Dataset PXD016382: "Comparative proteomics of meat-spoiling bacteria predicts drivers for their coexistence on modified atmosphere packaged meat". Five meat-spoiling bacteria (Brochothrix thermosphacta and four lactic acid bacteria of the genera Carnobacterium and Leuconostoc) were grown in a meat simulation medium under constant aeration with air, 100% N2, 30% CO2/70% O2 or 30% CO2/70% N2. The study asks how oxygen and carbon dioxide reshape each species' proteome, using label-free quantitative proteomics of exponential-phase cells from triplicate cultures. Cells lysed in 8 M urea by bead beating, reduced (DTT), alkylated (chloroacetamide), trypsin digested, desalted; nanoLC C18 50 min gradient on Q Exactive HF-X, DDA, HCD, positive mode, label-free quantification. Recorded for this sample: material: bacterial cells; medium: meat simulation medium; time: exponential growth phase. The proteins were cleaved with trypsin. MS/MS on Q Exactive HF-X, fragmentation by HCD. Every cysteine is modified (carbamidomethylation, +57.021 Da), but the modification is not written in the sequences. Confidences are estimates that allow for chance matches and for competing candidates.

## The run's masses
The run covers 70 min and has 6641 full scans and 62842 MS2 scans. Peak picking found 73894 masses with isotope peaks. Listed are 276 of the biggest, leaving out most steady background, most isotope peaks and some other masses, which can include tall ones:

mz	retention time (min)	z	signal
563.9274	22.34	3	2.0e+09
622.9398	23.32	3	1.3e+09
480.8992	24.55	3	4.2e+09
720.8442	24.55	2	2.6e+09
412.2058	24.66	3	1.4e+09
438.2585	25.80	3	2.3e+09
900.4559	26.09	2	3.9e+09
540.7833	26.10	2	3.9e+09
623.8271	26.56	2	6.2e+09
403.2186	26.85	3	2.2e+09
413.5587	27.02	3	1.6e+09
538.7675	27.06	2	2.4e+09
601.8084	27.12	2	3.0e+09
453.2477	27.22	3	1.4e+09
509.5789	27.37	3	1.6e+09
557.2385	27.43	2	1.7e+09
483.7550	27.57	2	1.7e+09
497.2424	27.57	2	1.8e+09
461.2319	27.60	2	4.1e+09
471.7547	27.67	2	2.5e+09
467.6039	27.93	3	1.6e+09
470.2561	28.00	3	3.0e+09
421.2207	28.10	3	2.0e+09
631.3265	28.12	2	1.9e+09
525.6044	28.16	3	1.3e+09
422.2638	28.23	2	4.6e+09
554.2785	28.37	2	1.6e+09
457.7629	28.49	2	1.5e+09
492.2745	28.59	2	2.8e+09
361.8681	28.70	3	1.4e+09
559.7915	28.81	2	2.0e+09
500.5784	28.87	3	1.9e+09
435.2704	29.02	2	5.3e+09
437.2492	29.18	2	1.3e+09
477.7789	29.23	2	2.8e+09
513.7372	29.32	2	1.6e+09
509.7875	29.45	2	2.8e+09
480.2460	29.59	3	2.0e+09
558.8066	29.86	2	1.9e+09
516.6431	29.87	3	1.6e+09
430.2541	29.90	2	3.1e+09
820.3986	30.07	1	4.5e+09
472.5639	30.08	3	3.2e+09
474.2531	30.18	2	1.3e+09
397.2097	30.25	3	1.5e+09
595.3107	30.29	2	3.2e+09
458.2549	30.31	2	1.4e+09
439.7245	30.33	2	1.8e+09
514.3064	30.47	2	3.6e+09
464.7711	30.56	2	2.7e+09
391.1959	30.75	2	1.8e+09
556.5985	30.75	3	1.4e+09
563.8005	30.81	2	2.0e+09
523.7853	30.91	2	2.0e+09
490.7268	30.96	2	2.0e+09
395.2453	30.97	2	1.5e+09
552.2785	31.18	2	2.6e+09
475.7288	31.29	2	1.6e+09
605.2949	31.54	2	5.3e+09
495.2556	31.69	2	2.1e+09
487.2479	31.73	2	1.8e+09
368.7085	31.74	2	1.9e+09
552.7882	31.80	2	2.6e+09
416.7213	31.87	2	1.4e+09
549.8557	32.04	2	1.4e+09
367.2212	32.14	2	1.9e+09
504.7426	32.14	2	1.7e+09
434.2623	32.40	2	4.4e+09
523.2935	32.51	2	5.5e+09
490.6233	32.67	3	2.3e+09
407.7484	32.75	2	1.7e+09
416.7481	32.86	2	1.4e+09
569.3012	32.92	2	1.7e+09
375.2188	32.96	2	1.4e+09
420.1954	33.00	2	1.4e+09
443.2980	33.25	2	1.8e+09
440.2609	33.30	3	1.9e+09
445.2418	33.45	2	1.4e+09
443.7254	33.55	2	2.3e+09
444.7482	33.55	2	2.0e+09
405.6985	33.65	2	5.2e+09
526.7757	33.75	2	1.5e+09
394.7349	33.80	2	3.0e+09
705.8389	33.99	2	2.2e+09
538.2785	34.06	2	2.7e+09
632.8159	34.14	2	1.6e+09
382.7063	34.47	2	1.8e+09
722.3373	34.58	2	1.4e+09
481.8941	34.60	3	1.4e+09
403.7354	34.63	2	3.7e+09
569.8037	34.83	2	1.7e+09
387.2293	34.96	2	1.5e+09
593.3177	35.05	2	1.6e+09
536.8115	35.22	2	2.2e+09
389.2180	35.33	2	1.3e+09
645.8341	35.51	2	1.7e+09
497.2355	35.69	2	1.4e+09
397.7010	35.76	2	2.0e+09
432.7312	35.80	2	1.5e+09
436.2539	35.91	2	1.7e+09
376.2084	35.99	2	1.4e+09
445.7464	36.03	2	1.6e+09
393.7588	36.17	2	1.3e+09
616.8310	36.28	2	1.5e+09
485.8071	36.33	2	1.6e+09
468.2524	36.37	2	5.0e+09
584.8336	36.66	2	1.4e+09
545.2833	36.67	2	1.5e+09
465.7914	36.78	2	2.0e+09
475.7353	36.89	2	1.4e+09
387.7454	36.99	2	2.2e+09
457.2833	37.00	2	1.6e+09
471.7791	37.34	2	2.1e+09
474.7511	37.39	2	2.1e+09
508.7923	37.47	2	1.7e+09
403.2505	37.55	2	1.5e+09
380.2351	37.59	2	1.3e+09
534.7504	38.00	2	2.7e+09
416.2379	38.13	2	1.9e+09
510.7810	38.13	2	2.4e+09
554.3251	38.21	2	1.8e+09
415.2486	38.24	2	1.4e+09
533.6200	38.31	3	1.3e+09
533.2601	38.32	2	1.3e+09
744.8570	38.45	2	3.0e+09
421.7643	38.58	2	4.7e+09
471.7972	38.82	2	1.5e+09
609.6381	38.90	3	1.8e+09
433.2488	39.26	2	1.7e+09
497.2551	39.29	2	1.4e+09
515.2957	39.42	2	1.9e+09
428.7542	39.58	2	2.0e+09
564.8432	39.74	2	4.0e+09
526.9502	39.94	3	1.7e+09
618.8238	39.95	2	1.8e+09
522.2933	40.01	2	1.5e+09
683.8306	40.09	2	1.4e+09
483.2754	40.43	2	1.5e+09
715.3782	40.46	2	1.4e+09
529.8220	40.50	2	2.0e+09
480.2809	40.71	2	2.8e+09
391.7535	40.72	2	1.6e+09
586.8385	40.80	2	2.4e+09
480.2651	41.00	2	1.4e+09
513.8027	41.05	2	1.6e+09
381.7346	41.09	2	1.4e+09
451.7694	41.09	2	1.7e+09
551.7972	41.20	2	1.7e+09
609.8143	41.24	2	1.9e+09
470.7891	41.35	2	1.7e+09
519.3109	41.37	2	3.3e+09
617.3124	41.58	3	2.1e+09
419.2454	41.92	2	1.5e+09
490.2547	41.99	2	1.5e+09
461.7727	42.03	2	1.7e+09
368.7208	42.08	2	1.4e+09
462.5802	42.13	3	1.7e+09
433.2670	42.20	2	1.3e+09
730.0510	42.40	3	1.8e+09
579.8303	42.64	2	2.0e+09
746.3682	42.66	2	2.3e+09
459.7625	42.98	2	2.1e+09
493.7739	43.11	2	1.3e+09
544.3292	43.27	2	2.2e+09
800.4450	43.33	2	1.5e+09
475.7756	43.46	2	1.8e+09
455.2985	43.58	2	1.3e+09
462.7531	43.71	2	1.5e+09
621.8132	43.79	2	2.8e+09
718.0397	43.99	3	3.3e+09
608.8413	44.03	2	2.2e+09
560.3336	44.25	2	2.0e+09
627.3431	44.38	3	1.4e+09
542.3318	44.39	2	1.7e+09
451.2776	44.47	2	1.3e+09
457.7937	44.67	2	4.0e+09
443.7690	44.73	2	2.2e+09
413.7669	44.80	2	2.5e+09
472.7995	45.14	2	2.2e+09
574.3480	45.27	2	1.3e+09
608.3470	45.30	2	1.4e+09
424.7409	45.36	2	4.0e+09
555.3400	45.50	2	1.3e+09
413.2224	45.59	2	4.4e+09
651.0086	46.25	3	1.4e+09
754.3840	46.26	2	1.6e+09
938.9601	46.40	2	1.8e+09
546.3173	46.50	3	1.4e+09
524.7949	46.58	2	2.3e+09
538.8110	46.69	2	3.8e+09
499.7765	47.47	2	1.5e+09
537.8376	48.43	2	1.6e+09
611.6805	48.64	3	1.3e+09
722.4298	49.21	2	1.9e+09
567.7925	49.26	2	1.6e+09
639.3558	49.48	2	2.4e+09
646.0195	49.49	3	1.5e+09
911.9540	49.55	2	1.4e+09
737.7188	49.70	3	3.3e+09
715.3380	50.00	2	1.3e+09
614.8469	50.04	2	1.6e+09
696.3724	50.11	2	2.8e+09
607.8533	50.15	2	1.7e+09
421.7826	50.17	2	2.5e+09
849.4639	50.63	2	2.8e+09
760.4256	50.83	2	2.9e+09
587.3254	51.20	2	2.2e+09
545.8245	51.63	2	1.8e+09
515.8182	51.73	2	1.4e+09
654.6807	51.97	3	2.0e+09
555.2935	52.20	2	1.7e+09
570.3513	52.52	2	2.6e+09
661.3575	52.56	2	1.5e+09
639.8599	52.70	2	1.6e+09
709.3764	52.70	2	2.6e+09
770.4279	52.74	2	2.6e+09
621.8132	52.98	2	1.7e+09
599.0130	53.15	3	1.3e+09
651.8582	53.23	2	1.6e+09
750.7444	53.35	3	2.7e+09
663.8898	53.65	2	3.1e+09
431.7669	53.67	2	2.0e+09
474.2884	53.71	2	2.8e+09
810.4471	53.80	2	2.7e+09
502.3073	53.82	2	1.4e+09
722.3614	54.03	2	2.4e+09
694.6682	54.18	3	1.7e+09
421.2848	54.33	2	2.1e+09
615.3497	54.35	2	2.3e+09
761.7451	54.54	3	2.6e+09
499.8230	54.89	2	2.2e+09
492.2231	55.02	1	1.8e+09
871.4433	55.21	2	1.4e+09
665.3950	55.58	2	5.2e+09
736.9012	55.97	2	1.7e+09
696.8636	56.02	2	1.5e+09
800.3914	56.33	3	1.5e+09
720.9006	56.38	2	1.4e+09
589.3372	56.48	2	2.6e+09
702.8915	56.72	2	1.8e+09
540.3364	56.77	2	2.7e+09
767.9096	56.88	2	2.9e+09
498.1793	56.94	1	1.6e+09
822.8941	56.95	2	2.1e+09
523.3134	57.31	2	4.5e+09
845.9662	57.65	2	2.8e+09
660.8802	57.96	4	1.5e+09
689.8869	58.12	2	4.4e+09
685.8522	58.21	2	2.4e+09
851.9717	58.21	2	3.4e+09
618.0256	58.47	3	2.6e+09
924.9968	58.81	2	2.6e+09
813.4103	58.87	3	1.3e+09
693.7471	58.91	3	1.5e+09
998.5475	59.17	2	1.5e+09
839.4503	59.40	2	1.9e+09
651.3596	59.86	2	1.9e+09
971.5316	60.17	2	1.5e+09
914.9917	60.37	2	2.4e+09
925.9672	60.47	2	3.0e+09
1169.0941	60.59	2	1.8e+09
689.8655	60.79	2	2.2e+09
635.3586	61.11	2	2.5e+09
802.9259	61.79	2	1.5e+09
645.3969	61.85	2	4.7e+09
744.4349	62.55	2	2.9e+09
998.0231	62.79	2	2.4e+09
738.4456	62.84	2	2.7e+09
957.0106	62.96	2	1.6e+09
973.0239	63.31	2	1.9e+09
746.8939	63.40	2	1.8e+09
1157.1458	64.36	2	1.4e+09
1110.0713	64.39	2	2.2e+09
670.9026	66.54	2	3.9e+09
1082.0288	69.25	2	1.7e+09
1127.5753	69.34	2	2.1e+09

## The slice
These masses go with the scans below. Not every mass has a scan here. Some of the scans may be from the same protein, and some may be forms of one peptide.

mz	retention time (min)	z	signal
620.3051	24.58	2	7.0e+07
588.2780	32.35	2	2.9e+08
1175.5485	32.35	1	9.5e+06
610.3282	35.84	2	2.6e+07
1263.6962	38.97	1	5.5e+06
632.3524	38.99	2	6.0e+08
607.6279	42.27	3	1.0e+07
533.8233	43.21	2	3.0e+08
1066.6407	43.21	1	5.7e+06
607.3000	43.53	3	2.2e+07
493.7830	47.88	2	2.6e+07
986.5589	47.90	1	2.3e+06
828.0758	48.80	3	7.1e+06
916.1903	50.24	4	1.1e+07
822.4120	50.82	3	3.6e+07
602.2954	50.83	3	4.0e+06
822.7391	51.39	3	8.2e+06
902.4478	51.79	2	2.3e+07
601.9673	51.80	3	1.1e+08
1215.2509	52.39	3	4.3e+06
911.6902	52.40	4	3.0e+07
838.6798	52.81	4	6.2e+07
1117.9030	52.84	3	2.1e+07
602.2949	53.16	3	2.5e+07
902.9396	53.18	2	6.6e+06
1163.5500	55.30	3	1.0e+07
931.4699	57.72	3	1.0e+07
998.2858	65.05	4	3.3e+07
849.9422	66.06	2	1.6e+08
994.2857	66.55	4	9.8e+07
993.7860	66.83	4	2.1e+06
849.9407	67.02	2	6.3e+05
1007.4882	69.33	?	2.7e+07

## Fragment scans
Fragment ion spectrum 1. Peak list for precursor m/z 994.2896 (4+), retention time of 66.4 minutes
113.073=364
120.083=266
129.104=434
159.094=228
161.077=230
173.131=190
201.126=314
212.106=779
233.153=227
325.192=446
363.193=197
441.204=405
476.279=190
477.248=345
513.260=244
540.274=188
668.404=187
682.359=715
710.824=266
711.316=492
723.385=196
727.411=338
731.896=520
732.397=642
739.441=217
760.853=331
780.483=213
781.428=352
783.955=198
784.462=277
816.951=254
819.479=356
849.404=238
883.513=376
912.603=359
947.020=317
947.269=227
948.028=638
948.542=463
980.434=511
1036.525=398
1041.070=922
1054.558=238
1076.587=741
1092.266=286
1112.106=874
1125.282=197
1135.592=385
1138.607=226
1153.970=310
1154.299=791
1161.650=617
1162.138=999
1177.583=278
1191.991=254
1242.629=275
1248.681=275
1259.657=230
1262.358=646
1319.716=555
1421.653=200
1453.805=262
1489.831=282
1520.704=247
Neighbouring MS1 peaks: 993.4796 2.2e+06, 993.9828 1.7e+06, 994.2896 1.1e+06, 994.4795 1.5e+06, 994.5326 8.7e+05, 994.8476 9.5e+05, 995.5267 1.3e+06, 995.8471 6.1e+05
Interpreted peaks: y8 at 912.603, y13 at 1453.805, y13^2 at 727.411, y14^2 at 783.955, y15^2 at 819.479, y16^2 at 883.513, y17^2 at 948.028, y18^2 at 1041.070, y19^2 at 1076.587, y20^2 at 1112.106, y21^2 at 1161.650, y32^3 at 1153.970, b5 at 513.260, a2 at 161.077, internal PNL at 325.192, W immonium at 159.094, y14^2 M+1 at 784.462, y32^3 M+1 at 1154.299
Peptide: GMPNLSVIRPADGNEVVAAWEQAITSTDHPTILVLTR via the M+2 peak
Probability: 55%
Source protein: Transketolase (tkt, A0AAW9JZU0), if the peptide is right

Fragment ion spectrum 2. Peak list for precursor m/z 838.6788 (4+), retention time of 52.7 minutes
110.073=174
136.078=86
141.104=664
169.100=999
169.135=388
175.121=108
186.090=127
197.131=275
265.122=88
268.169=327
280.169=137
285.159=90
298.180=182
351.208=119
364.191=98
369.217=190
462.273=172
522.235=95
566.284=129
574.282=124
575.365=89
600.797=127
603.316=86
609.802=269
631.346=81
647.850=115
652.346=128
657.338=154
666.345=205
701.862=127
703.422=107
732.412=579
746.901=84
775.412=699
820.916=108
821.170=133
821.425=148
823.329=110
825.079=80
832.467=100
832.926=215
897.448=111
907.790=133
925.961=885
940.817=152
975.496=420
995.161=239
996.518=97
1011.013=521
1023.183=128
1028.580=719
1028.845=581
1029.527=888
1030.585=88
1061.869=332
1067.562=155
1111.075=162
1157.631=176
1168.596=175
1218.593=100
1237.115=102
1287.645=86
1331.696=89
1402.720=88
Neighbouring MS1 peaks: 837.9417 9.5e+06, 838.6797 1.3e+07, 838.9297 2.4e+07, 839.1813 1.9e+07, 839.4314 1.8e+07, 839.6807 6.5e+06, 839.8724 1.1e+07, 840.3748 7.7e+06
Interpreted peaks: y1 at 175.121, y4 at 462.273, y5 at 575.365, y6 at 703.422, y7 at 832.467, y9 at 1028.580, y10 at 1157.631, y11^2 at 647.850, y13^2 at 746.901, y14^2 at 775.412, y15^2 at 832.926, y16^2 at 897.448, y17^2 at 925.961, y18^2 at 975.496, y19^2 at 1011.013, y20^2 at 1067.562, y21^2 at 1111.075, y22^2 at 1168.596, y23^2 at 1237.115, y23^3 at 825.079, y24^2 at 1287.645, y25^3 at 907.790, y26^3 at 940.817, y27^3 at 995.161, y28^3 at 1028.845, y29^3 at 1061.869, y30^4 at 820.916, b2 at 169.100, b3 at 268.169, b4 at 369.217, b6 at 631.346, b10^2 at 566.284, b11 at 1218.593, b11^2 at 609.802, b12^2 at 666.345, b13 at 1402.720, b13^2 at 701.862, b4-H2O at 351.208, b11-H2O^2 at 600.797, b12-H2O^2 at 657.338, a2 at 141.104, internal PV-CO at 169.135, internal PV at 197.131, internal TY at 265.122, internal PVT-H2O at 280.169, internal PVT at 298.180, internal VTY at 364.191, H immonium at 110.073, Y immonium at 136.078, y30^4 M+1 at 821.170, y30^4 M+2 at 821.425
Peptide: APVTYVFTHDSIAVGEDGPTHEPVEQLSSLR
Probability: 99%
Source protein: Transketolase (tkt, A0AAW9JZU0)

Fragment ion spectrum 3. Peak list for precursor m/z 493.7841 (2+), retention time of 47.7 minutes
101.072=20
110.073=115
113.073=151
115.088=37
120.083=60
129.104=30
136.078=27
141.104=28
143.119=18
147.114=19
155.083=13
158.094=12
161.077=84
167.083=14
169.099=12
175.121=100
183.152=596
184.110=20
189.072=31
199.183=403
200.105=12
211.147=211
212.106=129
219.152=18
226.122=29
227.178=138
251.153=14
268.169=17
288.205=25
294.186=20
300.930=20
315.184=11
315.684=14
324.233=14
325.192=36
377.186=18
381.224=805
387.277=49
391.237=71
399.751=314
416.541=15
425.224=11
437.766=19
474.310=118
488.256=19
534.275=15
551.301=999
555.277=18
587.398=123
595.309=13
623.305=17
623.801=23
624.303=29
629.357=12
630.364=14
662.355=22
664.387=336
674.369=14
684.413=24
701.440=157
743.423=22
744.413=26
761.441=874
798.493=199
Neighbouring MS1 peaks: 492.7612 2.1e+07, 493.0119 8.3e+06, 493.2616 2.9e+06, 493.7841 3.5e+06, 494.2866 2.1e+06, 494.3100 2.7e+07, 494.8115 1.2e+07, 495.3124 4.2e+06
Interpreted peaks: y1 at 175.121, y2 at 288.205, y3 at 387.277, y4 at 474.310, y5 at 587.398, y6 at 701.440, y7 at 798.493, y7^2 at 399.751, b2 at 189.072, y1-NH3 at 158.094, y6-NH3 at 684.413, y7-NH3^2 at 391.237, a2 at 161.077
Peptide: GMPNLSVIR
Probability: 99%
Source protein: Transketolase (tkt, A0AAW9JZU0)

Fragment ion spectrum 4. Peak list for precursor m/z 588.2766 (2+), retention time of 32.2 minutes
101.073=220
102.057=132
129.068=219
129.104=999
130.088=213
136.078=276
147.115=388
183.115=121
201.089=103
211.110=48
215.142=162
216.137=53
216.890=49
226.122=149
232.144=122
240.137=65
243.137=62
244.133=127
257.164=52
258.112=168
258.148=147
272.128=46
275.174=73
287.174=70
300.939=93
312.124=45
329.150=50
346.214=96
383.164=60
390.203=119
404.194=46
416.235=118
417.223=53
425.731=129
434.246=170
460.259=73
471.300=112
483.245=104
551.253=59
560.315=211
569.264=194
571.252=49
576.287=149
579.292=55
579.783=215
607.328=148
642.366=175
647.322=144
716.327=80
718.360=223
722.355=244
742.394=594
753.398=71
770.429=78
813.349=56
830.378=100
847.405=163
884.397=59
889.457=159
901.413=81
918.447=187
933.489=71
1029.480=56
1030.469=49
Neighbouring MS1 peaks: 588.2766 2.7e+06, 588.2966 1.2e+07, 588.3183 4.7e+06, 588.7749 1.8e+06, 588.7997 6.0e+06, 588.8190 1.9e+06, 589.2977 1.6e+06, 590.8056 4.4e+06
Interpreted peaks: y1 at 147.115, y3 at 390.203, y4 at 576.287, y5 at 647.322, y6 at 718.360, y7 at 847.405, y8 at 918.447, b2 at 129.068, b3 at 258.112, b4 at 329.150, y1-H2O at 129.104, y1-NH3 at 130.088, y2-H2O at 258.148, y7-NH3 at 830.378, y8-NH3 at 901.413, y9-H2O at 1029.480, y9-NH3 at 1030.469, y10-NH3^2 at 551.253, a2 at 101.073, internal AEA at 272.128, E immonium at 102.057
Peptide: GAEAEAAWNEK
Probability: 99%
Source protein: Transketolase (tkt, A0AAW9JZU0)
Probable co-eluting peptide: ELYQGNPQVK/2 at m/z 588.31, with b2 at 243.137, y4 at 471.300, y6 at 642.366, y7 at 770.429, y8 at 933.489

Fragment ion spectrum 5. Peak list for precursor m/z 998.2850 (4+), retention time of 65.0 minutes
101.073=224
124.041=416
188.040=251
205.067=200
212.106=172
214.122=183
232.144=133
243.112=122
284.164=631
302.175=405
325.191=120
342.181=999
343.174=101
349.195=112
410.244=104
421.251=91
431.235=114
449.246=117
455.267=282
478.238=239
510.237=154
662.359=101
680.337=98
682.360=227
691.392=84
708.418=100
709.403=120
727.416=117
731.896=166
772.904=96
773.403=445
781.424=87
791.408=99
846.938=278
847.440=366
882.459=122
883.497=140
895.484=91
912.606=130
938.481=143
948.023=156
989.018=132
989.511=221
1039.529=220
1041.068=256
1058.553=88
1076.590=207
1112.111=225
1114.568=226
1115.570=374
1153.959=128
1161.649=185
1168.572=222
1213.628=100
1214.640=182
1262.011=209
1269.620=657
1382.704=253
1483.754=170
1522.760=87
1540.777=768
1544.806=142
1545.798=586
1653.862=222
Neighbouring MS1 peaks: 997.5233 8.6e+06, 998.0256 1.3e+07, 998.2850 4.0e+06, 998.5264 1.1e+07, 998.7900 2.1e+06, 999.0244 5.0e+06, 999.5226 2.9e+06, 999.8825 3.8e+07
Interpreted peaks: y8 at 912.606, y13^2 at 727.416, y16^2 at 883.497, y17^2 at 948.023, y18^2 at 1041.068, y19^2 at 1076.590, y20^2 at 1112.111, y21^2 at 1161.649, y32^3 at 1153.959, y35^3 at 1262.011, b2 at 205.067, Q immonium at 101.073
Peptide: GM[Oxidation]PNLSVIRPADGNEVVAAWEQAITSTDHPTILVLTR via the M+2 peak
Probability: 70%
Next best: GM[Oxidation]PNLSVIRPADGN[Deamidated]EVVAAWEQAITSTDHPTILVLTR via the M+1 peak, 10%; GM[Oxidation]PN[Deamidated]LSVIRPADGNEVVAAWEQAITSTDHPTILVLTR via the M+1 peak, 10%
Deamidation and a 13C precursor both add about 1 Da.
Source protein: Transketolase (tkt, A0AAW9JZU0)

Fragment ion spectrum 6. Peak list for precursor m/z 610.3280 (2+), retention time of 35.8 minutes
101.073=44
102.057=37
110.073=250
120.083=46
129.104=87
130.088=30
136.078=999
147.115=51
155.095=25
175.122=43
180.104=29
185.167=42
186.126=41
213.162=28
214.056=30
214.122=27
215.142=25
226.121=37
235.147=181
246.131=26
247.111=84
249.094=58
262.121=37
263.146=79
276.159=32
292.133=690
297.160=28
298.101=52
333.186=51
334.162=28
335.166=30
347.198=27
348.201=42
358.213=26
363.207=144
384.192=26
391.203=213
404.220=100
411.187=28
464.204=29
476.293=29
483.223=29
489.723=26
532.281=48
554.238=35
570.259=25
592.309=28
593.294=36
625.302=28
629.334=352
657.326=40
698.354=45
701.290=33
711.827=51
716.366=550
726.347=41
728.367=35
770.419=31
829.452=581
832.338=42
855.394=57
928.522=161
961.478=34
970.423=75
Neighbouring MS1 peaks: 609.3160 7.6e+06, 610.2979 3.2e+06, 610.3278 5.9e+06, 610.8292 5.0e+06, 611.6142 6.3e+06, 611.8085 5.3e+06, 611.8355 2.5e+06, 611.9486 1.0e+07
Interpreted peaks: y1 at 147.115, y2 at 276.159, y4 at 404.220, y5 at 532.281, y6 at 629.334, y7 at 716.366, y8 at 829.452, y9 at 928.522, b3 at 292.133, b4 at 391.203, y1-H2O at 129.104, y1-NH3 at 130.088, y7-H2O at 698.354, a2 at 101.073, a4 at 363.207, internal VI-CO at 185.167, internal VI at 213.162, internal PQ at 226.121, internal PQA at 297.160, internal SPQA at 384.192, internal PQAGE at 483.223, E immonium at 102.057, Y immonium at 136.078
Peptide: GAYVISPQAGEK
Probability: 99%
Source protein: Transketolase (tkt, A0AAW9JZU0)

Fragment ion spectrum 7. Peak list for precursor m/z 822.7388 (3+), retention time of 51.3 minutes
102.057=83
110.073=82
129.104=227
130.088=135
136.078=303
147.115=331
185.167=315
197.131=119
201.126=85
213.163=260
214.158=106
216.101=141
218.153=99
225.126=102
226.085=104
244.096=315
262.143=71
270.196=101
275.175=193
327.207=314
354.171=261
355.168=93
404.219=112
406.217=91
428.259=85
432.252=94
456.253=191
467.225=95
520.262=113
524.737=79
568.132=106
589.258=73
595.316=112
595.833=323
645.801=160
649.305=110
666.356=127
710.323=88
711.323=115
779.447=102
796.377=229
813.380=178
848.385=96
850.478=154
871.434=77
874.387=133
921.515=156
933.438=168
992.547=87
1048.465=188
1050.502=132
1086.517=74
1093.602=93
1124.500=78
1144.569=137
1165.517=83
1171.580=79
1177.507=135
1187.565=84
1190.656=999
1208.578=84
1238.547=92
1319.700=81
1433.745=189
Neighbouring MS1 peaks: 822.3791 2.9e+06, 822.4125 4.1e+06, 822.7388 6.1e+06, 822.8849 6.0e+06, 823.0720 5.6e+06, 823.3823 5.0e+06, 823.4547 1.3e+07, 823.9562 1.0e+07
Interpreted peaks: y1 at 147.115, y4 at 404.219, y10 at 1050.502, y12 at 1208.578, b2 at 270.196, b11 at 1144.569, y1-H2O at 129.104, y1-NH3 at 130.088, E immonium at 102.057
Peptide: RLPGFWGGSADLSASNNTMVAGEK via the M+1 peak
Probability: 80%
Source protein: Transketolase (tkt, A0AAW9JZU0), if the peptide is right

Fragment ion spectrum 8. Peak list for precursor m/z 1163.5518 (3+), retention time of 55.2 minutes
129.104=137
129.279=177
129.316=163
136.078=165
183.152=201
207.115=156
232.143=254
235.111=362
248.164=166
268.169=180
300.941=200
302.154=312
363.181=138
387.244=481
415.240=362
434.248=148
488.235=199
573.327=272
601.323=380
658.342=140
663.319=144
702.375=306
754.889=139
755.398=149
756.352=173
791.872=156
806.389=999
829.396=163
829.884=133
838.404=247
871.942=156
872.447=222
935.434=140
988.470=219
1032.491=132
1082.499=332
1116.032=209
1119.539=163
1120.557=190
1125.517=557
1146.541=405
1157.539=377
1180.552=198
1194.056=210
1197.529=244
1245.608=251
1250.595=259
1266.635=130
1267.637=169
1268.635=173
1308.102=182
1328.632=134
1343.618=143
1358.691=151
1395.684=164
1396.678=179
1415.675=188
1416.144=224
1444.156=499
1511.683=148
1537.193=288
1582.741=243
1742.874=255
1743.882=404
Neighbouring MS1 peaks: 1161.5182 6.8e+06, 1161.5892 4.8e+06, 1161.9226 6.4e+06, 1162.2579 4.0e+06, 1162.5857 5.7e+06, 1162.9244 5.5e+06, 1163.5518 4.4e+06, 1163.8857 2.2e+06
Interpreted peaks: y2 at 232.143, y7 at 806.389, y8 at 935.434, y9 at 1082.499, y10 at 1197.529, y11^2 at 663.319, y13 at 1511.683, y13^2 at 756.352, y14 at 1582.741, y14^2 at 791.872, y22^2 at 1194.056, y23^2 at 1250.595, y24^2 at 1308.102, y25^2 at 1343.618, y28^2 at 1444.156, y29^2 at 1537.193, y32^3 at 1125.517, b3 at 268.169, b4 at 415.240, b5 at 601.323, b6 at 658.342, b10 at 988.470, b14-H2O at 1328.632, a2 at 183.152, a4 at 387.244, a5 at 573.327, parent-NH3^3 at 1157.539, internal PGF at 302.154, internal PGFW at 488.235, Y immonium at 136.078
Peptide: LPGFWGGSADLSASNNTMVAGEKDFEPGQYEGR via the M+1 peak
Probability: 90%
Source protein: Transketolase (tkt, A0AAW9JZU0)

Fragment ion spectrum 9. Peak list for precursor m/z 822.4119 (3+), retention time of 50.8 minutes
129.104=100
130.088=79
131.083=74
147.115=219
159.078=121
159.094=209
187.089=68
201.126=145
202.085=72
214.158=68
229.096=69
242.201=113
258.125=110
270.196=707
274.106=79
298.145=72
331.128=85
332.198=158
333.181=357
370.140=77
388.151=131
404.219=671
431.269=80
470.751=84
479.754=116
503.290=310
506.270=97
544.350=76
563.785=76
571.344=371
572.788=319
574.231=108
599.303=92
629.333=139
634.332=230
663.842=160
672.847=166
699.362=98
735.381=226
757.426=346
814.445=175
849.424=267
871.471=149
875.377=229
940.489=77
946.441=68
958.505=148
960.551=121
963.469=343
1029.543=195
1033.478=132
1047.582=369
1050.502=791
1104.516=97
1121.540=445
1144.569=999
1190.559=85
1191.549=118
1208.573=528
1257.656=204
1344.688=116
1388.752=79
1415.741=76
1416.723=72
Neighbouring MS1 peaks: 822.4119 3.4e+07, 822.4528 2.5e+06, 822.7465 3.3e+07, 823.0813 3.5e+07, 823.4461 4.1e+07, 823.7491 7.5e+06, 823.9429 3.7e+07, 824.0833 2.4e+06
Interpreted peaks: y1 at 147.115, y3 at 333.181, y4 at 404.219, y5 at 503.290, y6 at 634.332, y7 at 735.381, y8 at 849.424, y9 at 963.469, y10 at 1050.502, y11 at 1121.540, y12 at 1208.573, b2 at 270.196, b5 at 571.344, b6 at 757.426, b7 at 814.445, b8 at 871.471, b9 at 958.505, b9^2 at 479.754, b10 at 1029.543, b11 at 1144.569, b11^2 at 572.788, b12 at 1257.656, b12^2 at 629.333, b13 at 1344.688, b13^2 at 672.847, y1-H2O at 129.104, y1-NH3 at 130.088, y9-NH3 at 946.441, y10-NH3 at 1033.478, y11-NH3 at 1104.516, y12-H2O at 1190.559, y12-NH3 at 1191.549, b9-H2O at 940.489, b9-H2O^2 at 470.751, b10-H2O^2 at 506.270, b11-H2O^2 at 563.785, b13-H2O^2 at 663.842, b14-H2O^2 at 699.362, a2 at 242.201, internal SA-CO at 131.083, internal SA at 159.078, internal LS at 201.126, internal SN at 202.085, internal NN at 229.096, internal SAD at 274.106, internal GSAD at 331.128, W immonium at 159.094
Peptide: RLPGFWGGSADLSASNNTMVAGEK
Probability: 99%
Source protein: Transketolase (tkt, A0AAW9JZU0)

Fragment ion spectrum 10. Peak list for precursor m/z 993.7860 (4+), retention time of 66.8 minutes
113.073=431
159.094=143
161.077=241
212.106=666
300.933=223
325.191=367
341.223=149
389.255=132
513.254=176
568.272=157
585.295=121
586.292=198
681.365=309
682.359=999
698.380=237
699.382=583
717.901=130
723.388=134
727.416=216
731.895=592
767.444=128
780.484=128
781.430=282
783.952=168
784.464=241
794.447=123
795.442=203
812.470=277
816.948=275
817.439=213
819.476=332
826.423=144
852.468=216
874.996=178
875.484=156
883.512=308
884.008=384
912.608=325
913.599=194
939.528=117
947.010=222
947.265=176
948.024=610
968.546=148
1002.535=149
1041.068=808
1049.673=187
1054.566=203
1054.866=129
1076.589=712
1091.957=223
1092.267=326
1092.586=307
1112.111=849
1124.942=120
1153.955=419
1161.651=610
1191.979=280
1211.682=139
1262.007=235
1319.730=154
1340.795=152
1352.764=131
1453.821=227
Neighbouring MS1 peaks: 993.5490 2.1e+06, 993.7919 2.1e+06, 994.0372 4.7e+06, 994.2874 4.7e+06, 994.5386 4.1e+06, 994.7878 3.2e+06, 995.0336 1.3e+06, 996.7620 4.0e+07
Interpreted peaks: y3 at 389.255, y8 at 912.608, y9 at 1049.673, y12 at 1352.764, y13 at 1453.821, y13^2 at 727.416, y14^2 at 783.952, y15^2 at 819.476, y16^2 at 883.512, y17^2 at 948.024, y18^2 at 1041.068, y19^2 at 1076.589, y20^2 at 1112.111, y21^2 at 1161.651, y31^3 at 1124.942, y32^3 at 1153.955, y35^3 at 1262.007, b5 at 513.254, b9 at 968.546, y16-NH3^2 at 874.996, y17-NH3^2 at 939.528, a2 at 161.077, internal PNL at 325.191, internal VVAA at 341.223, W immonium at 159.094, y16^2 M+1 at 884.008
Peptide: GMPNLSVIRPADGNEVVAAWEQAITSTDHPTILVLTR
Probability: 90%
Source protein: Transketolase (tkt, A0AAW9JZU0)

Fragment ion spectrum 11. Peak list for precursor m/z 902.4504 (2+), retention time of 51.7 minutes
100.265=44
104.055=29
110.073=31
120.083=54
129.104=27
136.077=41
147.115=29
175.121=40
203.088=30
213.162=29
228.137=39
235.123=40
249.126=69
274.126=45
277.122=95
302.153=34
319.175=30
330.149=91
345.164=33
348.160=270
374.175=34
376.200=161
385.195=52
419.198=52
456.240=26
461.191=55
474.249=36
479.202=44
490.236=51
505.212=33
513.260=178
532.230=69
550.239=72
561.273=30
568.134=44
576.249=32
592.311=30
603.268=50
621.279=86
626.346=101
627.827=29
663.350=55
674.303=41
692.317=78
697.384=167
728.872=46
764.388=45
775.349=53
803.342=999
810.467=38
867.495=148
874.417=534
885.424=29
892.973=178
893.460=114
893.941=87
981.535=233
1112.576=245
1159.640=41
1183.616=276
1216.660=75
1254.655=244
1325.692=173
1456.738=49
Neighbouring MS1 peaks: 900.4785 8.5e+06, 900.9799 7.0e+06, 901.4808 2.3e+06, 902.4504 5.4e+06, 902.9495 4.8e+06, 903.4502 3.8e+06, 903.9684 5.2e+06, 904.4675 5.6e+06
Interpreted peaks: y1 at 175.121, y3 at 319.175, y4 at 376.200, y5 at 513.260, y6 at 626.346, y7 at 697.384, y8 at 810.467, y9 at 867.495, y10 at 981.535, y11 at 1112.576, y12 at 1183.616, y12^2 at 592.311, y13 at 1254.655, y13^2 at 627.827, y14 at 1325.692, y14^2 at 663.350, y15 at 1456.738, y15^2 at 728.872, y16^2 at 764.388, b2 at 277.122, b3 at 348.160, b4 at 479.202, b5 at 550.239, b6 at 621.279, b7 at 692.317, y3-NH3 at 302.153, b3-H2O at 330.149, b4-H2O at 461.191, b5-H2O at 532.230, b6-H2O at 603.268, b7-H2O at 674.303, a2 at 249.126, parent-NH3^2 at 893.941, internal AM at 203.088, internal AMA at 274.126, internal AMAA at 345.164, M immonium at 104.055, H immonium at 110.073, F immonium at 120.083
Peptide: EFAMAAAMNGIALHGGSR
Probability: 99%
Source protein: Transketolase (tkt, A0AAW9JZU0)

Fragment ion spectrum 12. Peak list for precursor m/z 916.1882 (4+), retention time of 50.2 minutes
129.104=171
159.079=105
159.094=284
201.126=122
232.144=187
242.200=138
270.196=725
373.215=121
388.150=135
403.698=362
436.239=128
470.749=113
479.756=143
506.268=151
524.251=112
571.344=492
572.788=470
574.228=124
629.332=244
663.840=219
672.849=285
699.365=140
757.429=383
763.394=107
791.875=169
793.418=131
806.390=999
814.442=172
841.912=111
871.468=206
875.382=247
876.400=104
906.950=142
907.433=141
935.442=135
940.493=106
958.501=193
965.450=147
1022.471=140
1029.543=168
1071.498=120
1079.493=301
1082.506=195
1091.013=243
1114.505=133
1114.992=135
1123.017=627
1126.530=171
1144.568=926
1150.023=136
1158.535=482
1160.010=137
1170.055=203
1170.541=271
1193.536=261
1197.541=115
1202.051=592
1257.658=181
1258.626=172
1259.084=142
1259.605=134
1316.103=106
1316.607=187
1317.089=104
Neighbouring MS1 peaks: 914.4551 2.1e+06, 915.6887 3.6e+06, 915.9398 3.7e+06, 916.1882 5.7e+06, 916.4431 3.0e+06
Interpreted peaks: y2 at 232.144, y4 at 524.251, y7 at 806.390, y7^2 at 403.698, y8 at 935.442, y9 at 1082.506, y10 at 1197.541, y14^2 at 791.875, y17^2 at 965.450, y18^2 at 1022.471, y19^2 at 1079.493, y20^2 at 1123.017, y21^2 at 1158.535, y22^2 at 1202.051, y24^2 at 1316.103, b2 at 270.196, b5 at 571.344, b6 at 757.429, b7 at 814.442, b8 at 871.468, b8^2 at 436.239, b9 at 958.501, b9^2 at 479.756, b10 at 1029.543, b11 at 1144.568, b11^2 at 572.788, b12 at 1257.658, b12^2 at 629.332, b13^2 at 672.849, y20-CH4SO^2 at 1091.013, y20-NH3^2 at 1114.505, y21-CH4SO^2 at 1126.530, y21-NH3^2 at 1150.023, y22-CH4SO^2 at 1170.055, y22-NH3^2 at 1193.536, b9-H2O at 940.493, b9-H2O^2 at 470.749, b10-H2O^2 at 506.268, b13-H2O^2 at 663.840, b14-H2O^2 at 699.365, a2 at 242.200, internal SA at 159.079, internal LS at 201.126, W immonium at 159.094, y24^2 M+1 at 1316.607
Peptide: RLPGFWGGSADLSASNNTM[Oxidation]VAGEKDFEPGQYEGR via the M+2 peak
Probability: 99%
Source protein: Transketolase (tkt, A0AAW9JZU0)

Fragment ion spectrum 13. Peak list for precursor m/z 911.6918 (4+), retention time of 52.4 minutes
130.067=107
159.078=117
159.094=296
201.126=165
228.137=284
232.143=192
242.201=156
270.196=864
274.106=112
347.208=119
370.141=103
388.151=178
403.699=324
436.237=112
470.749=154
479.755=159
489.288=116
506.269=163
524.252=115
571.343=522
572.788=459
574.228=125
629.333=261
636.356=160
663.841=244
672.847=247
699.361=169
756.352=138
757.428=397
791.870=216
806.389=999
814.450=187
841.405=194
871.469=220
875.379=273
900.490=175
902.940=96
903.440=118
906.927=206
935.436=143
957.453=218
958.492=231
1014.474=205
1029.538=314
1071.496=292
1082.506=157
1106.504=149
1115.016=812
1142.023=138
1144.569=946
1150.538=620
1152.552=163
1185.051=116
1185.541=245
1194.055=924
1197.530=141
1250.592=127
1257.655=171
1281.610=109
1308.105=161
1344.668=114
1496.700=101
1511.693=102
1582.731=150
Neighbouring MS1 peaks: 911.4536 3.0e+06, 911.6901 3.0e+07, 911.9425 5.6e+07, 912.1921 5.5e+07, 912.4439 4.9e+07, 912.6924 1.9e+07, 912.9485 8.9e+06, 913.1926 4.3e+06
Against scan 9, this peptide measures about 1178.52 Da heavier. Recurring here: scan 9's b8, b9^2, b10, b11, b11^2, b12, b12^2 and b13^2. Moved by the same mass: that scan's y3 to 1511.693 (y13 here), y4 to 1582.731 (y14 here).
Interpreted peaks: y2 at 232.143, y4 at 524.252, y7 at 806.389, y7^2 at 403.699, y8 at 935.436, y9 at 1082.506, y10 at 1197.530, y13 at 1511.693, y13^2 at 756.352, y14 at 1582.731, y14^2 at 791.870, y15^2 at 841.405, y16^2 at 906.927, y17^2 at 957.453, y18^2 at 1014.474, y19^2 at 1071.496, y20^2 at 1115.016, y21^2 at 1150.538, y22^2 at 1194.055, y23^2 at 1250.592, y24^2 at 1308.105, b2 at 270.196, b5 at 571.343, b6 at 757.428, b7 at 814.450, b8 at 871.469, b8^2 at 436.237, b9^2 at 479.755, b10 at 1029.538, b11 at 1144.569, b11^2 at 572.788, b12 at 1257.655, b12^2 at 629.333, b13^2 at 672.847, y20-NH3^2 at 1106.504, y21-NH3^2 at 1142.023, y22-H2O^2 at 1185.051, y22-NH3^2 at 1185.541, b9-H2O^2 at 470.749, b10-H2O^2 at 506.269, b13-H2O^2 at 663.841, b14-H2O^2 at 699.361, a2 at 242.201, internal SA at 159.078, internal LS at 201.126, internal SAD at 274.106, W immonium at 159.094
Peptide: RLPGFWGGSADLSASNNTMVAGEKDFEPGQYEGR
Probability: 99%
Source protein: Transketolase (tkt, A0AAW9JZU0)
Probable co-eluting peptide: INVNTECQEVFAAATR/2 at m/z 911.95, with b2 at 228.137, y3 at 347.208, y5 at 489.288, y6 at 636.356, y11 at 1281.610, y13 at 1496.700

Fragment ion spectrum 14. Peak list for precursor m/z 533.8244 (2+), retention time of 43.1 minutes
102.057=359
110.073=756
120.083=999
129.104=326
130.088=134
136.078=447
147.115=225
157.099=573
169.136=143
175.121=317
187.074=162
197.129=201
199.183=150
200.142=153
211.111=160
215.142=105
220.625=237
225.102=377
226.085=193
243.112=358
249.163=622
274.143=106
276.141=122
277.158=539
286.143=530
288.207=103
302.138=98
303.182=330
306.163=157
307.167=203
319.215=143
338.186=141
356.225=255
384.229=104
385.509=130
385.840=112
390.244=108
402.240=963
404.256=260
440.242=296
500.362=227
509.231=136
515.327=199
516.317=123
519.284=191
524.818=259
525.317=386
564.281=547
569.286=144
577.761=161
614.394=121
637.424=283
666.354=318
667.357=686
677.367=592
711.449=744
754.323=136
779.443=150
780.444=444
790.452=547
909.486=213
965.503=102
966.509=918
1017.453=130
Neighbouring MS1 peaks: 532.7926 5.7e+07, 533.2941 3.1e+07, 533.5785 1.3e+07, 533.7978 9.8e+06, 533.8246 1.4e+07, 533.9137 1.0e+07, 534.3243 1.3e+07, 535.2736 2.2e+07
Interpreted peaks: y1 at 147.115, y4 at 402.240, y5 at 515.327, y6 at 614.394, y7 at 711.449, y7^2 at 356.225, b2 at 243.112, y1-H2O at 129.104, y1-NH3 at 130.088, y4-H2O at 384.229, y5-H2O^2 at 249.163, y8-NH3^2 at 404.256, b2-H2O at 225.102, b2-NH3 at 226.085, b3-H2O at 338.186, parent-H2O^2 at 524.818
Peptide: QNLPVLPGTK
Probability: 99%
Source protein: Transketolase (tkt, A0AAW9JZU0)
Probable co-eluting peptide: VGEIFDGTVK/2 at m/z 532.79, with b2 at 157.099, b3 at 286.143, y5 at 519.284, y6 at 666.354, y7 at 779.443, y9 at 965.503

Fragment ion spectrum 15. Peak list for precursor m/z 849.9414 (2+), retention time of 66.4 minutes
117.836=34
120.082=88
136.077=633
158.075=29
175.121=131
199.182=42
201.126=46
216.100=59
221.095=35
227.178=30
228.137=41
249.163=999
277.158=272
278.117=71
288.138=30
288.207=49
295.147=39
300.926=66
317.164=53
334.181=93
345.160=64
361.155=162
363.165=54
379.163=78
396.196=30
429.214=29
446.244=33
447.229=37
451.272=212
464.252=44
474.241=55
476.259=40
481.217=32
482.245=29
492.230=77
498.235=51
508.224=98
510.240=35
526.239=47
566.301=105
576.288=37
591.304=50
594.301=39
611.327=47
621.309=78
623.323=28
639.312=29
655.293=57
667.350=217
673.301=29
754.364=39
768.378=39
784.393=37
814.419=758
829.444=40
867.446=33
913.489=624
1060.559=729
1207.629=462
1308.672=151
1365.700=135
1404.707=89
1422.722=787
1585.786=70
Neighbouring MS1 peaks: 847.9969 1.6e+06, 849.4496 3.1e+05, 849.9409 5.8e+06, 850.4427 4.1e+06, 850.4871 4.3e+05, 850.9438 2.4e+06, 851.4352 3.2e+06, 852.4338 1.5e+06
Interpreted peaks: y1 at 175.121, y2 at 288.207, y3 at 451.272, y4 at 566.301, y5 at 667.350, y6 at 814.419, y7 at 913.489, y8 at 1060.559, y9 at 1207.629, y10 at 1308.672, y11 at 1365.700, y12 at 1422.722, y13 at 1585.786, b2 at 277.158, b3 at 334.181, y12-H2O at 1404.707, y13-H2O^2 at 784.393, b5-H2O at 474.241, b6-H2O at 621.309, b7-H2O at 768.378, b8-H2O at 867.446, a2 at 249.163, internal GGT at 216.100, internal YG at 221.095, internal YGG at 278.117, internal FF at 295.147, internal YGGT at 379.163, internal TFF at 396.196, F immonium at 120.082, Y immonium at 136.077
Peptide: IYGGTFFVFTDYLR
Probability: 99%
Source protein: Transketolase (tkt, A0AAW9JZU0)

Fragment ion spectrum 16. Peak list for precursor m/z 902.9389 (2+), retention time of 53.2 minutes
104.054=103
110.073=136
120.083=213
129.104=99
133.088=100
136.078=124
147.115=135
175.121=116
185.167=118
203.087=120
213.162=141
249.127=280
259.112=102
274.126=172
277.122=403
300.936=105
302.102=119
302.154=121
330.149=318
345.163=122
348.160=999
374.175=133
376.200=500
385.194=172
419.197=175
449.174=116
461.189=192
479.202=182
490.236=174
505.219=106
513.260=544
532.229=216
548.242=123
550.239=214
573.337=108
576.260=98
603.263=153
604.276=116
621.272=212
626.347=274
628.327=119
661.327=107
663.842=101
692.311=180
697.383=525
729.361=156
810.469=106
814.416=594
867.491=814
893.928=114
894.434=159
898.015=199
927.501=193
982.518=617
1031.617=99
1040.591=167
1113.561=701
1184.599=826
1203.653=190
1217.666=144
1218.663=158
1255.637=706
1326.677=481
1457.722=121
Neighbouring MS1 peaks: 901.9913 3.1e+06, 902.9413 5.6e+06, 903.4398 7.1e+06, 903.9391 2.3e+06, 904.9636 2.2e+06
Relative to scan 11, the neutral mass is about 0.98 Da heavier. The peaks in common include that scan's b7, y1, y4, y5, y6, y7, y8 and y9. Moved by the same mass, divided by the ion's charge: scan 11's y10 to 982.518, y11 to 1113.561, y12 to 1184.599, y13 to 1255.637, y13^2 to 628.327.
Interpreted peaks: y1 at 175.121, y4 at 376.200, y5 at 513.260, y6 at 626.347, y7 at 697.383, y8 at 810.469, y9 at 867.491, y10 at 982.518, y11 at 1113.561, y12 at 1184.599, y13 at 1255.637, y13^2 at 628.327, y14 at 1326.677, y14^2 at 663.842, y15 at 1457.722, y15^2 at 729.361, b2 at 277.122, b3 at 348.160, b4 at 479.202, b5 at 550.239, b6 at 621.272, b7 at 692.311, b2-H2O at 259.112, b3-H2O at 330.149, b4-H2O at 461.189, b5-H2O at 532.229, b6-H2O at 603.263, a2 at 249.127, parent-H2O^2 at 893.928, internal AM at 203.087, internal AMA at 274.126, internal AMAA at 345.163, M immonium at 104.054, H immonium at 110.073, F immonium at 120.083, parent-H2O^2 M+1 at 894.434
Peptide: EFAMAAAMN[Deamidated]GIALHGGSR
Probability: 99%
Source protein: Transketolase (tkt, A0AAW9JZU0)

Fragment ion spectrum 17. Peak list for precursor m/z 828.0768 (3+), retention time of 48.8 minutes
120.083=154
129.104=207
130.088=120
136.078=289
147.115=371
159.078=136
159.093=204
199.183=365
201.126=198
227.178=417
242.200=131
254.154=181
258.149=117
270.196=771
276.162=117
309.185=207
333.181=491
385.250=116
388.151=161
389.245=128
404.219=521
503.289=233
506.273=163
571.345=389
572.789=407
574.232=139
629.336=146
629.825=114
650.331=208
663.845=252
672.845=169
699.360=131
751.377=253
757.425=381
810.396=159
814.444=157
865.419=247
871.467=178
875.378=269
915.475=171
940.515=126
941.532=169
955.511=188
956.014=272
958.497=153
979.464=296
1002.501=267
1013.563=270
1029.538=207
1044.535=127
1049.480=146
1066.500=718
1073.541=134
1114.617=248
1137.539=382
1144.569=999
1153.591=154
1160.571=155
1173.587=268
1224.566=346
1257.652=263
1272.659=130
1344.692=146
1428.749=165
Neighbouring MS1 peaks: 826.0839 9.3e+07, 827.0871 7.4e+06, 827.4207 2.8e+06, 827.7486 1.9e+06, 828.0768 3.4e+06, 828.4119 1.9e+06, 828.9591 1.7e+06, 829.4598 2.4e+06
Interpreted peaks: y1 at 147.115, y2 at 276.162, y3 at 333.181, y4 at 404.219, y5 at 503.289, y6 at 650.331, y7 at 751.377, y8 at 865.419, y9 at 979.464, y10 at 1066.500, y11 at 1137.539, y12 at 1224.566, b2 at 270.196, b5 at 571.345, b6 at 757.425, b7 at 814.444, b8 at 871.467, b9 at 958.497, b10 at 1029.538, b11 at 1144.569, b11^2 at 572.789, b12 at 1257.652, b12^2 at 629.336, b13 at 1344.692, b13^2 at 672.845, y1-H2O at 129.104, y1-NH3 at 130.088, y2-H2O at 258.149, y10-CH4SO at 1002.501, y11-CH4SO at 1073.541, y12-CH4SO at 1160.571, y21-NH3^2 at 1049.480, b10-H2O^2 at 506.273, b13-H2O^2 at 663.845, b14-H2O^2 at 699.360, a2 at 242.200, internal SA at 159.078, internal LS at 201.126, F immonium at 120.083, W immonium at 159.093
Peptide: RLPGFWGGSADLSASNNTM[Oxidation]VAGEK via the M+1 peak
Probability: 99%
Source protein: Transketolase (tkt, A0AAW9JZU0)

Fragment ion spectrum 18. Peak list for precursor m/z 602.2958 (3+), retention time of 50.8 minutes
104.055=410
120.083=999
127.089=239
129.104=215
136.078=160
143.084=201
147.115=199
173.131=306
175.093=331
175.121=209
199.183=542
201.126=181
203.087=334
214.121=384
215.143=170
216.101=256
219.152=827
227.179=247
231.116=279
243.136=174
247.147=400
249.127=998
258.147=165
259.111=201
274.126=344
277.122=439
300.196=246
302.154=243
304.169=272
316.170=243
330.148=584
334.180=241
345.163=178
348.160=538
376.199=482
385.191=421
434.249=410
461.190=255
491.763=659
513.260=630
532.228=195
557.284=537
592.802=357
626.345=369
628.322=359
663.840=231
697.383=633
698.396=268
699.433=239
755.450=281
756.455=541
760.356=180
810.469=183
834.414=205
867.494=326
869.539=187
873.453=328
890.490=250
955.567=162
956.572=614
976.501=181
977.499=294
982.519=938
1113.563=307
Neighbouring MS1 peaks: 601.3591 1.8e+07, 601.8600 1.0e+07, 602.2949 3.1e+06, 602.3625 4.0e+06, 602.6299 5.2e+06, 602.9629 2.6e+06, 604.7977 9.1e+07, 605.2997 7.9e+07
The same neutral mass as scan 16, at another charge, but 2 min earlier. The peaks in common include that scan's y6, y7, y8, y9, y10, y11, y13^2 and y14^2.
Interpreted peaks: y1 at 175.121, y4 at 376.199, y5 at 513.260, y6 at 626.345, y7 at 697.383, y8 at 810.469, y9 at 867.494, y9^2 at 434.249, y10 at 982.519, y10^2 at 491.763, y11 at 1113.563, y11^2 at 557.284, y12^2 at 592.802, y13^2 at 628.322, y14^2 at 663.840, b2 at 277.122, b3 at 348.160, b2-H2O at 259.111, b3-H2O at 330.148, b4-H2O at 461.190, b5-H2O at 532.228, a2 at 249.127, internal AA at 143.084, internal AM-CO at 175.093, internal AM at 203.087, internal AAA at 214.121, internal AMA at 274.126, internal AMAA at 345.163, M immonium at 104.055, F immonium at 120.083
Peptide: EFAMAAAMN[Deamidated]GIALHGGSR
Probability: 99%
Source protein: Transketolase (tkt, A0AAW9JZU0)

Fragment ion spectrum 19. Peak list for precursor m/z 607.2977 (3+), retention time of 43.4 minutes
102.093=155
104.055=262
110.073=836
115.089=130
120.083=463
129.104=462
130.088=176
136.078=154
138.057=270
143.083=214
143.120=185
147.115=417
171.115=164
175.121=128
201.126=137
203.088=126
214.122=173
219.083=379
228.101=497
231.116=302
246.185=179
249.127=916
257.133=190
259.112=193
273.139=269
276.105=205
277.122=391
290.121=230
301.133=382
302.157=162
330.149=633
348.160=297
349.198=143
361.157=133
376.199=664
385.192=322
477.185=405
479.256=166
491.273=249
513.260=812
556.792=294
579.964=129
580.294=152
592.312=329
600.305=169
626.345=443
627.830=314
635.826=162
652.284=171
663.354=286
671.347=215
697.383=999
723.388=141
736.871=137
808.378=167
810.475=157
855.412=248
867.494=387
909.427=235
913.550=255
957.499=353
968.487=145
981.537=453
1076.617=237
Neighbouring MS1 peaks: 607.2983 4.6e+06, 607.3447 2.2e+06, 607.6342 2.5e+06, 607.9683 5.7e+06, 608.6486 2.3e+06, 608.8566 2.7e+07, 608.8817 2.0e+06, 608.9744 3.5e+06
Against scan 11, this peptide measures about 15.99 Da heavier. Shared peaks include that scan's y6, y7, y8, y9, y10, y12^2, y13^2 and y14^2. Moved by the same mass, divided by the ion's charge: scan 11's y15^2 to 736.871.
Interpreted peaks: y1 at 175.121, y4 at 376.199, y5 at 513.260, y5^2 at 257.133, y6 at 626.345, y7 at 697.383, y7^2 at 349.198, y8 at 810.475, y9 at 867.494, y10 at 981.537, y10^2 at 491.273, y11^2 at 556.792, y12^2 at 592.312, y13^2 at 627.830, y14^2 at 663.354, y15^2 at 736.871, b2 at 277.122, b3 at 348.160, b2-H2O at 259.112, b3-H2O at 330.149, b4-H2O at 477.185, a2 at 249.127, internal AA-CO at 115.089, internal AA at 143.083, internal GI-CO at 143.120, internal GI at 171.115, internal AM at 203.088, internal AAA at 214.122, internal AM[Oxidation] at 219.083, internal AM[Oxidation]A at 290.121, internal AM[Oxidation]AA at 361.157, M immonium at 104.055, H immonium at 110.073, F immonium at 120.083
Peptide: EFAM[Oxidation]AAAMNGIALHGGSR
Probability: 98%
Source protein: Transketolase (tkt, A0AAW9JZU0)

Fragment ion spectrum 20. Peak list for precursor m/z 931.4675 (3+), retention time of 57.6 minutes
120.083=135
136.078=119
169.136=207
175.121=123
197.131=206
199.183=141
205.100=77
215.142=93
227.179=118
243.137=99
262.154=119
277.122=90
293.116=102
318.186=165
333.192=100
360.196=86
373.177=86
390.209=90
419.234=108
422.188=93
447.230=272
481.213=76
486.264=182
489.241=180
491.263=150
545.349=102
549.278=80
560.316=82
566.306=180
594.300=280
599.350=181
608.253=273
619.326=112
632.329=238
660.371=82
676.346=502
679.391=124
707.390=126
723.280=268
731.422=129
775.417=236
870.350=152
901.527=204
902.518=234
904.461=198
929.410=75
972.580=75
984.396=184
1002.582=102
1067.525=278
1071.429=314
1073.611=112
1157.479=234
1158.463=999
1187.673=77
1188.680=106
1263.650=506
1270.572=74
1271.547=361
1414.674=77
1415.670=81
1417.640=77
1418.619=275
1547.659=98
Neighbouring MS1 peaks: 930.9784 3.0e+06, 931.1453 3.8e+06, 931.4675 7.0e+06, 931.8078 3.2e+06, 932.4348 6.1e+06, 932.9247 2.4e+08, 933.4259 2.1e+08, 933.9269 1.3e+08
Interpreted peaks: y1 at 175.121, y2 at 262.154, y3 at 333.192, y5 at 491.263, y6 at 619.326, y7 at 676.346, y8 at 775.417, y9 at 904.461, y10 at 1067.525, y12 at 1263.650, y12^2 at 632.329, b2 at 227.179, b5 at 486.264, b6 at 599.350, a2 at 199.183, internal PVY at 360.196, internal ISGD at 373.177, internal PVYE at 489.241, Y immonium at 136.078
Peptide: IISGDLPSDWN[Deamidated]SELPVYEVGQSAASR via the M+1 peak
Probability: 50%
Next best: IISGDLPSDWNSELPVYEVGQSAASR via the M+2 peak, 40%
Deamidation and a 13C precursor both add about 1 Da.
Source protein: Transketolase (tkt, A0AAW9JZU0)

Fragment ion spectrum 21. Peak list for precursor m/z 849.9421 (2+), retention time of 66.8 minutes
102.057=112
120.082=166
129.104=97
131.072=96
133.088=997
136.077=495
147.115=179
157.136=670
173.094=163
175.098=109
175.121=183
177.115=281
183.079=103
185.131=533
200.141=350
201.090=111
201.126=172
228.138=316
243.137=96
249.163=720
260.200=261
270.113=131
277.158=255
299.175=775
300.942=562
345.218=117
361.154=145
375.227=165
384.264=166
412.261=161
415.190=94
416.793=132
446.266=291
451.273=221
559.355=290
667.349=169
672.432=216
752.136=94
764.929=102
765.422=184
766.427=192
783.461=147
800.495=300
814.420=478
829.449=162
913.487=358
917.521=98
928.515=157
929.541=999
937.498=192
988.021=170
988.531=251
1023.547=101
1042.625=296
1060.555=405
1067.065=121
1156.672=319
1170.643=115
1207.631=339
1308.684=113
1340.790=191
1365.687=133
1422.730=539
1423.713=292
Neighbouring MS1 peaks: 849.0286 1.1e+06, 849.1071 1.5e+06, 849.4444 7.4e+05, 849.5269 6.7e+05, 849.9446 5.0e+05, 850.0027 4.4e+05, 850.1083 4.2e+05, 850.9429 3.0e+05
The same precursor as scan 15 and at about the same time. The peaks in common include scan 15's y3, y5, y6, y7, y8, y9, y10 and y12.
Interpreted peaks: y1 at 175.121, y3 at 451.273, y5 at 667.349, y6 at 814.420, y7 at 913.487, y8 at 1060.555, y9 at 1207.631, y10 at 1308.684, y12 at 1422.730, b2 at 277.158, a2 at 249.163, F immonium at 120.082, Y immonium at 136.077
Peptide: IYGGTFFVFTDYLR
Probability: 99%
Source protein: Transketolase (tkt, A0AAW9JZU0)

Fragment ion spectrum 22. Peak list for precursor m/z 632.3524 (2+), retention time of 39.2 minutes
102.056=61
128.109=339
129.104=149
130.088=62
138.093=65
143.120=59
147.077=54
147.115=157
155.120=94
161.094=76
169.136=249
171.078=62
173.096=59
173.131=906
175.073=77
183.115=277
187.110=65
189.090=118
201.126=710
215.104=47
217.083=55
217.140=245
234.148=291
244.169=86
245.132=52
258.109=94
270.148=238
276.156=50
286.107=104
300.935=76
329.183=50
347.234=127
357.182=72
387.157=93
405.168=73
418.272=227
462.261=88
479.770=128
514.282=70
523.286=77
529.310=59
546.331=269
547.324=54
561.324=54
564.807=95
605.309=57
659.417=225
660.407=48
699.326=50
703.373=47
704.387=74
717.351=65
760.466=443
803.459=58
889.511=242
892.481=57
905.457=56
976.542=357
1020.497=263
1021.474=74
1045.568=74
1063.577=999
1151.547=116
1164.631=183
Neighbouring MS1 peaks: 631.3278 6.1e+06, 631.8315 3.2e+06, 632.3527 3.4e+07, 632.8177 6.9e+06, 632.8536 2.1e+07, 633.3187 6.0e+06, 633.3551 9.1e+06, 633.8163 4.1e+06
Interpreted peaks: y1 at 147.115, y2 at 234.148, y3 at 347.234, y4 at 418.272, y5 at 546.331, y6 at 659.417, y7 at 760.466, y8 at 889.511, y9 at 976.542, y10 at 1063.577, y11 at 1164.631, b2 at 201.126, y1-H2O at 129.104, y1-NH3 at 130.088, y5-NH3 at 529.310, y9-H2O^2 at 479.770, y10-H2O at 1045.568, y10-H2O^2 at 523.286, b2-H2O at 183.115, b3-H2O at 270.148, b4-H2O at 357.182, a2 at 173.131, internal SS-CO at 147.077, internal TS-CO at 161.094, internal TS-H2O at 171.078, internal SS at 175.073, internal TS at 189.090, internal SE at 217.083, internal TSSE at 405.168, E immonium at 102.056
Peptide: VTSSETIQALSK
Probability: 99%
Source protein: Transketolase (tkt, A0AAW9JZU0)

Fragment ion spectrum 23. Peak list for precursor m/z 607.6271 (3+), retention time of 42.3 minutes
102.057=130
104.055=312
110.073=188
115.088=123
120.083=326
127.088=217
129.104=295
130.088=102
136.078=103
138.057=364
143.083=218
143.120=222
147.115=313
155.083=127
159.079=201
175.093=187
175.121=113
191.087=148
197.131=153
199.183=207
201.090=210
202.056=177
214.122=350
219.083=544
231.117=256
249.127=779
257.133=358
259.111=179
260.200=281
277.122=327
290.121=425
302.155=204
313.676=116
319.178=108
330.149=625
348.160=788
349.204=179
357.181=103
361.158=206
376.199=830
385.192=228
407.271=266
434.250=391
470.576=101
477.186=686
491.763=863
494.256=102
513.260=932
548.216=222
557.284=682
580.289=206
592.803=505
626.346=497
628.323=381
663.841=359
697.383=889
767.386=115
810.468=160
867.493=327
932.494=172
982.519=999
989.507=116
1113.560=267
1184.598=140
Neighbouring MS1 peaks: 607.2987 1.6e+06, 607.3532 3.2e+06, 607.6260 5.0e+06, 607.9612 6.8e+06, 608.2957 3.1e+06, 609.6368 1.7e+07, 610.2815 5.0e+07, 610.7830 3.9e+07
Relative to scan 19, the neutral mass is about 0.99 Da heavier. Shared peaks include scan 19's y1, y4, y5, y5^2, y6, y7, y8 and y9. Moved by the same mass, divided by the ion's charge: that scan's y10 to 982.519, y10^2 to 491.763, y11^2 to 557.284, y12^2 to 592.803, y13^2 to 628.323.
Interpreted peaks: y1 at 175.121, y3 at 319.178, y4 at 376.199, y5 at 513.260, y5^2 at 257.133, y6 at 626.346, y6^2 at 313.676, y7 at 697.383, y8 at 810.468, y9 at 867.493, y9^2 at 434.250, y10 at 982.519, y10^2 at 491.763, y11 at 1113.560, y11^2 at 557.284, y12 at 1184.598, y12^2 at 592.803, y13^2 at 628.323, y14^2 at 663.841, b2 at 277.122, b3 at 348.160, b2-H2O at 259.111, b3-H2O at 330.149, b4-H2O at 477.186, a1 at 102.057, a2 at 249.127, internal AA-CO at 115.088, internal AA at 143.083, internal AM[Oxidation]-CO at 191.087, internal AAA at 214.122, internal AM[Oxidation] at 219.083, internal AM[Oxidation]A at 290.121, internal N[Deamidated]GIA at 357.181, internal AM[Oxidation]AA at 361.158, M immonium at 104.055, H immonium at 110.073, F immonium at 120.083
Peptide: EFAM[Oxidation]AAAMN[Deamidated]GIALHGGSR
Probability: 99%
Source protein: Transketolase (tkt, A0AAW9JZU0)

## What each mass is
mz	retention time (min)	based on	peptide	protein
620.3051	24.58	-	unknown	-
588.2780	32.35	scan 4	GAEAEAAWNEK	tkt
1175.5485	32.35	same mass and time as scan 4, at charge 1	GAEAEAAWNEK	tkt
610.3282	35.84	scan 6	GAYVISPQAGEK	tkt
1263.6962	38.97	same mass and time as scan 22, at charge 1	VTSSETIQALSK	tkt
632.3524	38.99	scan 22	VTSSETIQALSK	tkt
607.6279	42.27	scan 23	EFAM[Oxidation]AAAMN[Deamidated]GIALHGGSR	tkt
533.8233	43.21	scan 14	QNLPVLPGTK	tkt
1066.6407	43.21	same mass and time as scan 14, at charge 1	QNLPVLPGTK	tkt
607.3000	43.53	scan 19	EFAM[Oxidation]AAAMNGIALHGGSR	tkt
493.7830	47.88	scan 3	GMPNLSVIR	tkt
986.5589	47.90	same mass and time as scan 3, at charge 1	GMPNLSVIR	tkt
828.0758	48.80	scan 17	RLPGFWGGSADLSASNNTM[Oxidation]VAGEK via the M+1 peak	tkt
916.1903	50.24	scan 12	RLPGFWGGSADLSASNNTM[Oxidation]VAGEKDFEPGQYEGR via the M+2 peak	tkt
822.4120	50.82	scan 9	RLPGFWGGSADLSASNNTMVAGEK	tkt
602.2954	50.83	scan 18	EFAMAAAMN[Deamidated]GIALHGGSR	tkt
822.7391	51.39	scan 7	RLPGFWGGSADLSASNNTMVAGEK via the M+1 peak (uncertain)	tkt, if the peptide is right
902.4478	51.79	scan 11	EFAMAAAMNGIALHGGSR	tkt
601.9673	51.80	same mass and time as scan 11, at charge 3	EFAMAAAMNGIALHGGSR	tkt
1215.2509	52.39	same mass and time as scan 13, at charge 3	RLPGFWGGSADLSASNNTMVAGEKDFEPGQYEGR	tkt
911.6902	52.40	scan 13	RLPGFWGGSADLSASNNTMVAGEKDFEPGQYEGR	tkt
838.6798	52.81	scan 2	APVTYVFTHDSIAVGEDGPTHEPVEQLSSLR	tkt
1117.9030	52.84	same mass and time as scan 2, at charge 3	APVTYVFTHDSIAVGEDGPTHEPVEQLSSLR	tkt
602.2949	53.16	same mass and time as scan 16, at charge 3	EFAMAAAMN[Deamidated]GIALHGGSR	tkt
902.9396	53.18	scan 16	EFAMAAAMN[Deamidated]GIALHGGSR	tkt
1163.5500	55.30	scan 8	LPGFWGGSADLSASNNTMVAGEKDFEPGQYEGR via the M+1 peak	tkt
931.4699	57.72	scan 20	IISGDLPSDWN[Deamidated]SELPVYEVGQSAASR via the M+1 peak (uncertain)	tkt
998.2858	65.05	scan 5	GM[Oxidation]PNLSVIRPADGNEVVAAWEQAITSTDHPTILVLTR via the M+2 peak (uncertain)	tkt
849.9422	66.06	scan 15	IYGGTFFVFTDYLR	tkt
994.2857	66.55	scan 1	GMPNLSVIRPADGNEVVAAWEQAITSTDHPTILVLTR via the M+2 peak (uncertain)	tkt, if the peptide is right
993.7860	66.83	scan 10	GMPNLSVIRPADGNEVVAAWEQAITSTDHPTILVLTR	tkt
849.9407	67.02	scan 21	IYGGTFFVFTDYLR	tkt
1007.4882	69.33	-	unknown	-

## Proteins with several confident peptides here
- Scans 2, 3, 4, 5, 6, 8, 9, 10, 11, 12, 13, 14, 15, 16, 17, 18, 19, 20, 21, 22 and 23: 13 peptides of Transketolase (tkt, A0AAW9JZU0). These scans cover residues 303-313, 331-402, 410-441, 452-529 and 539-550 of its 663 residues. Scans 1 and 7 may belong here too.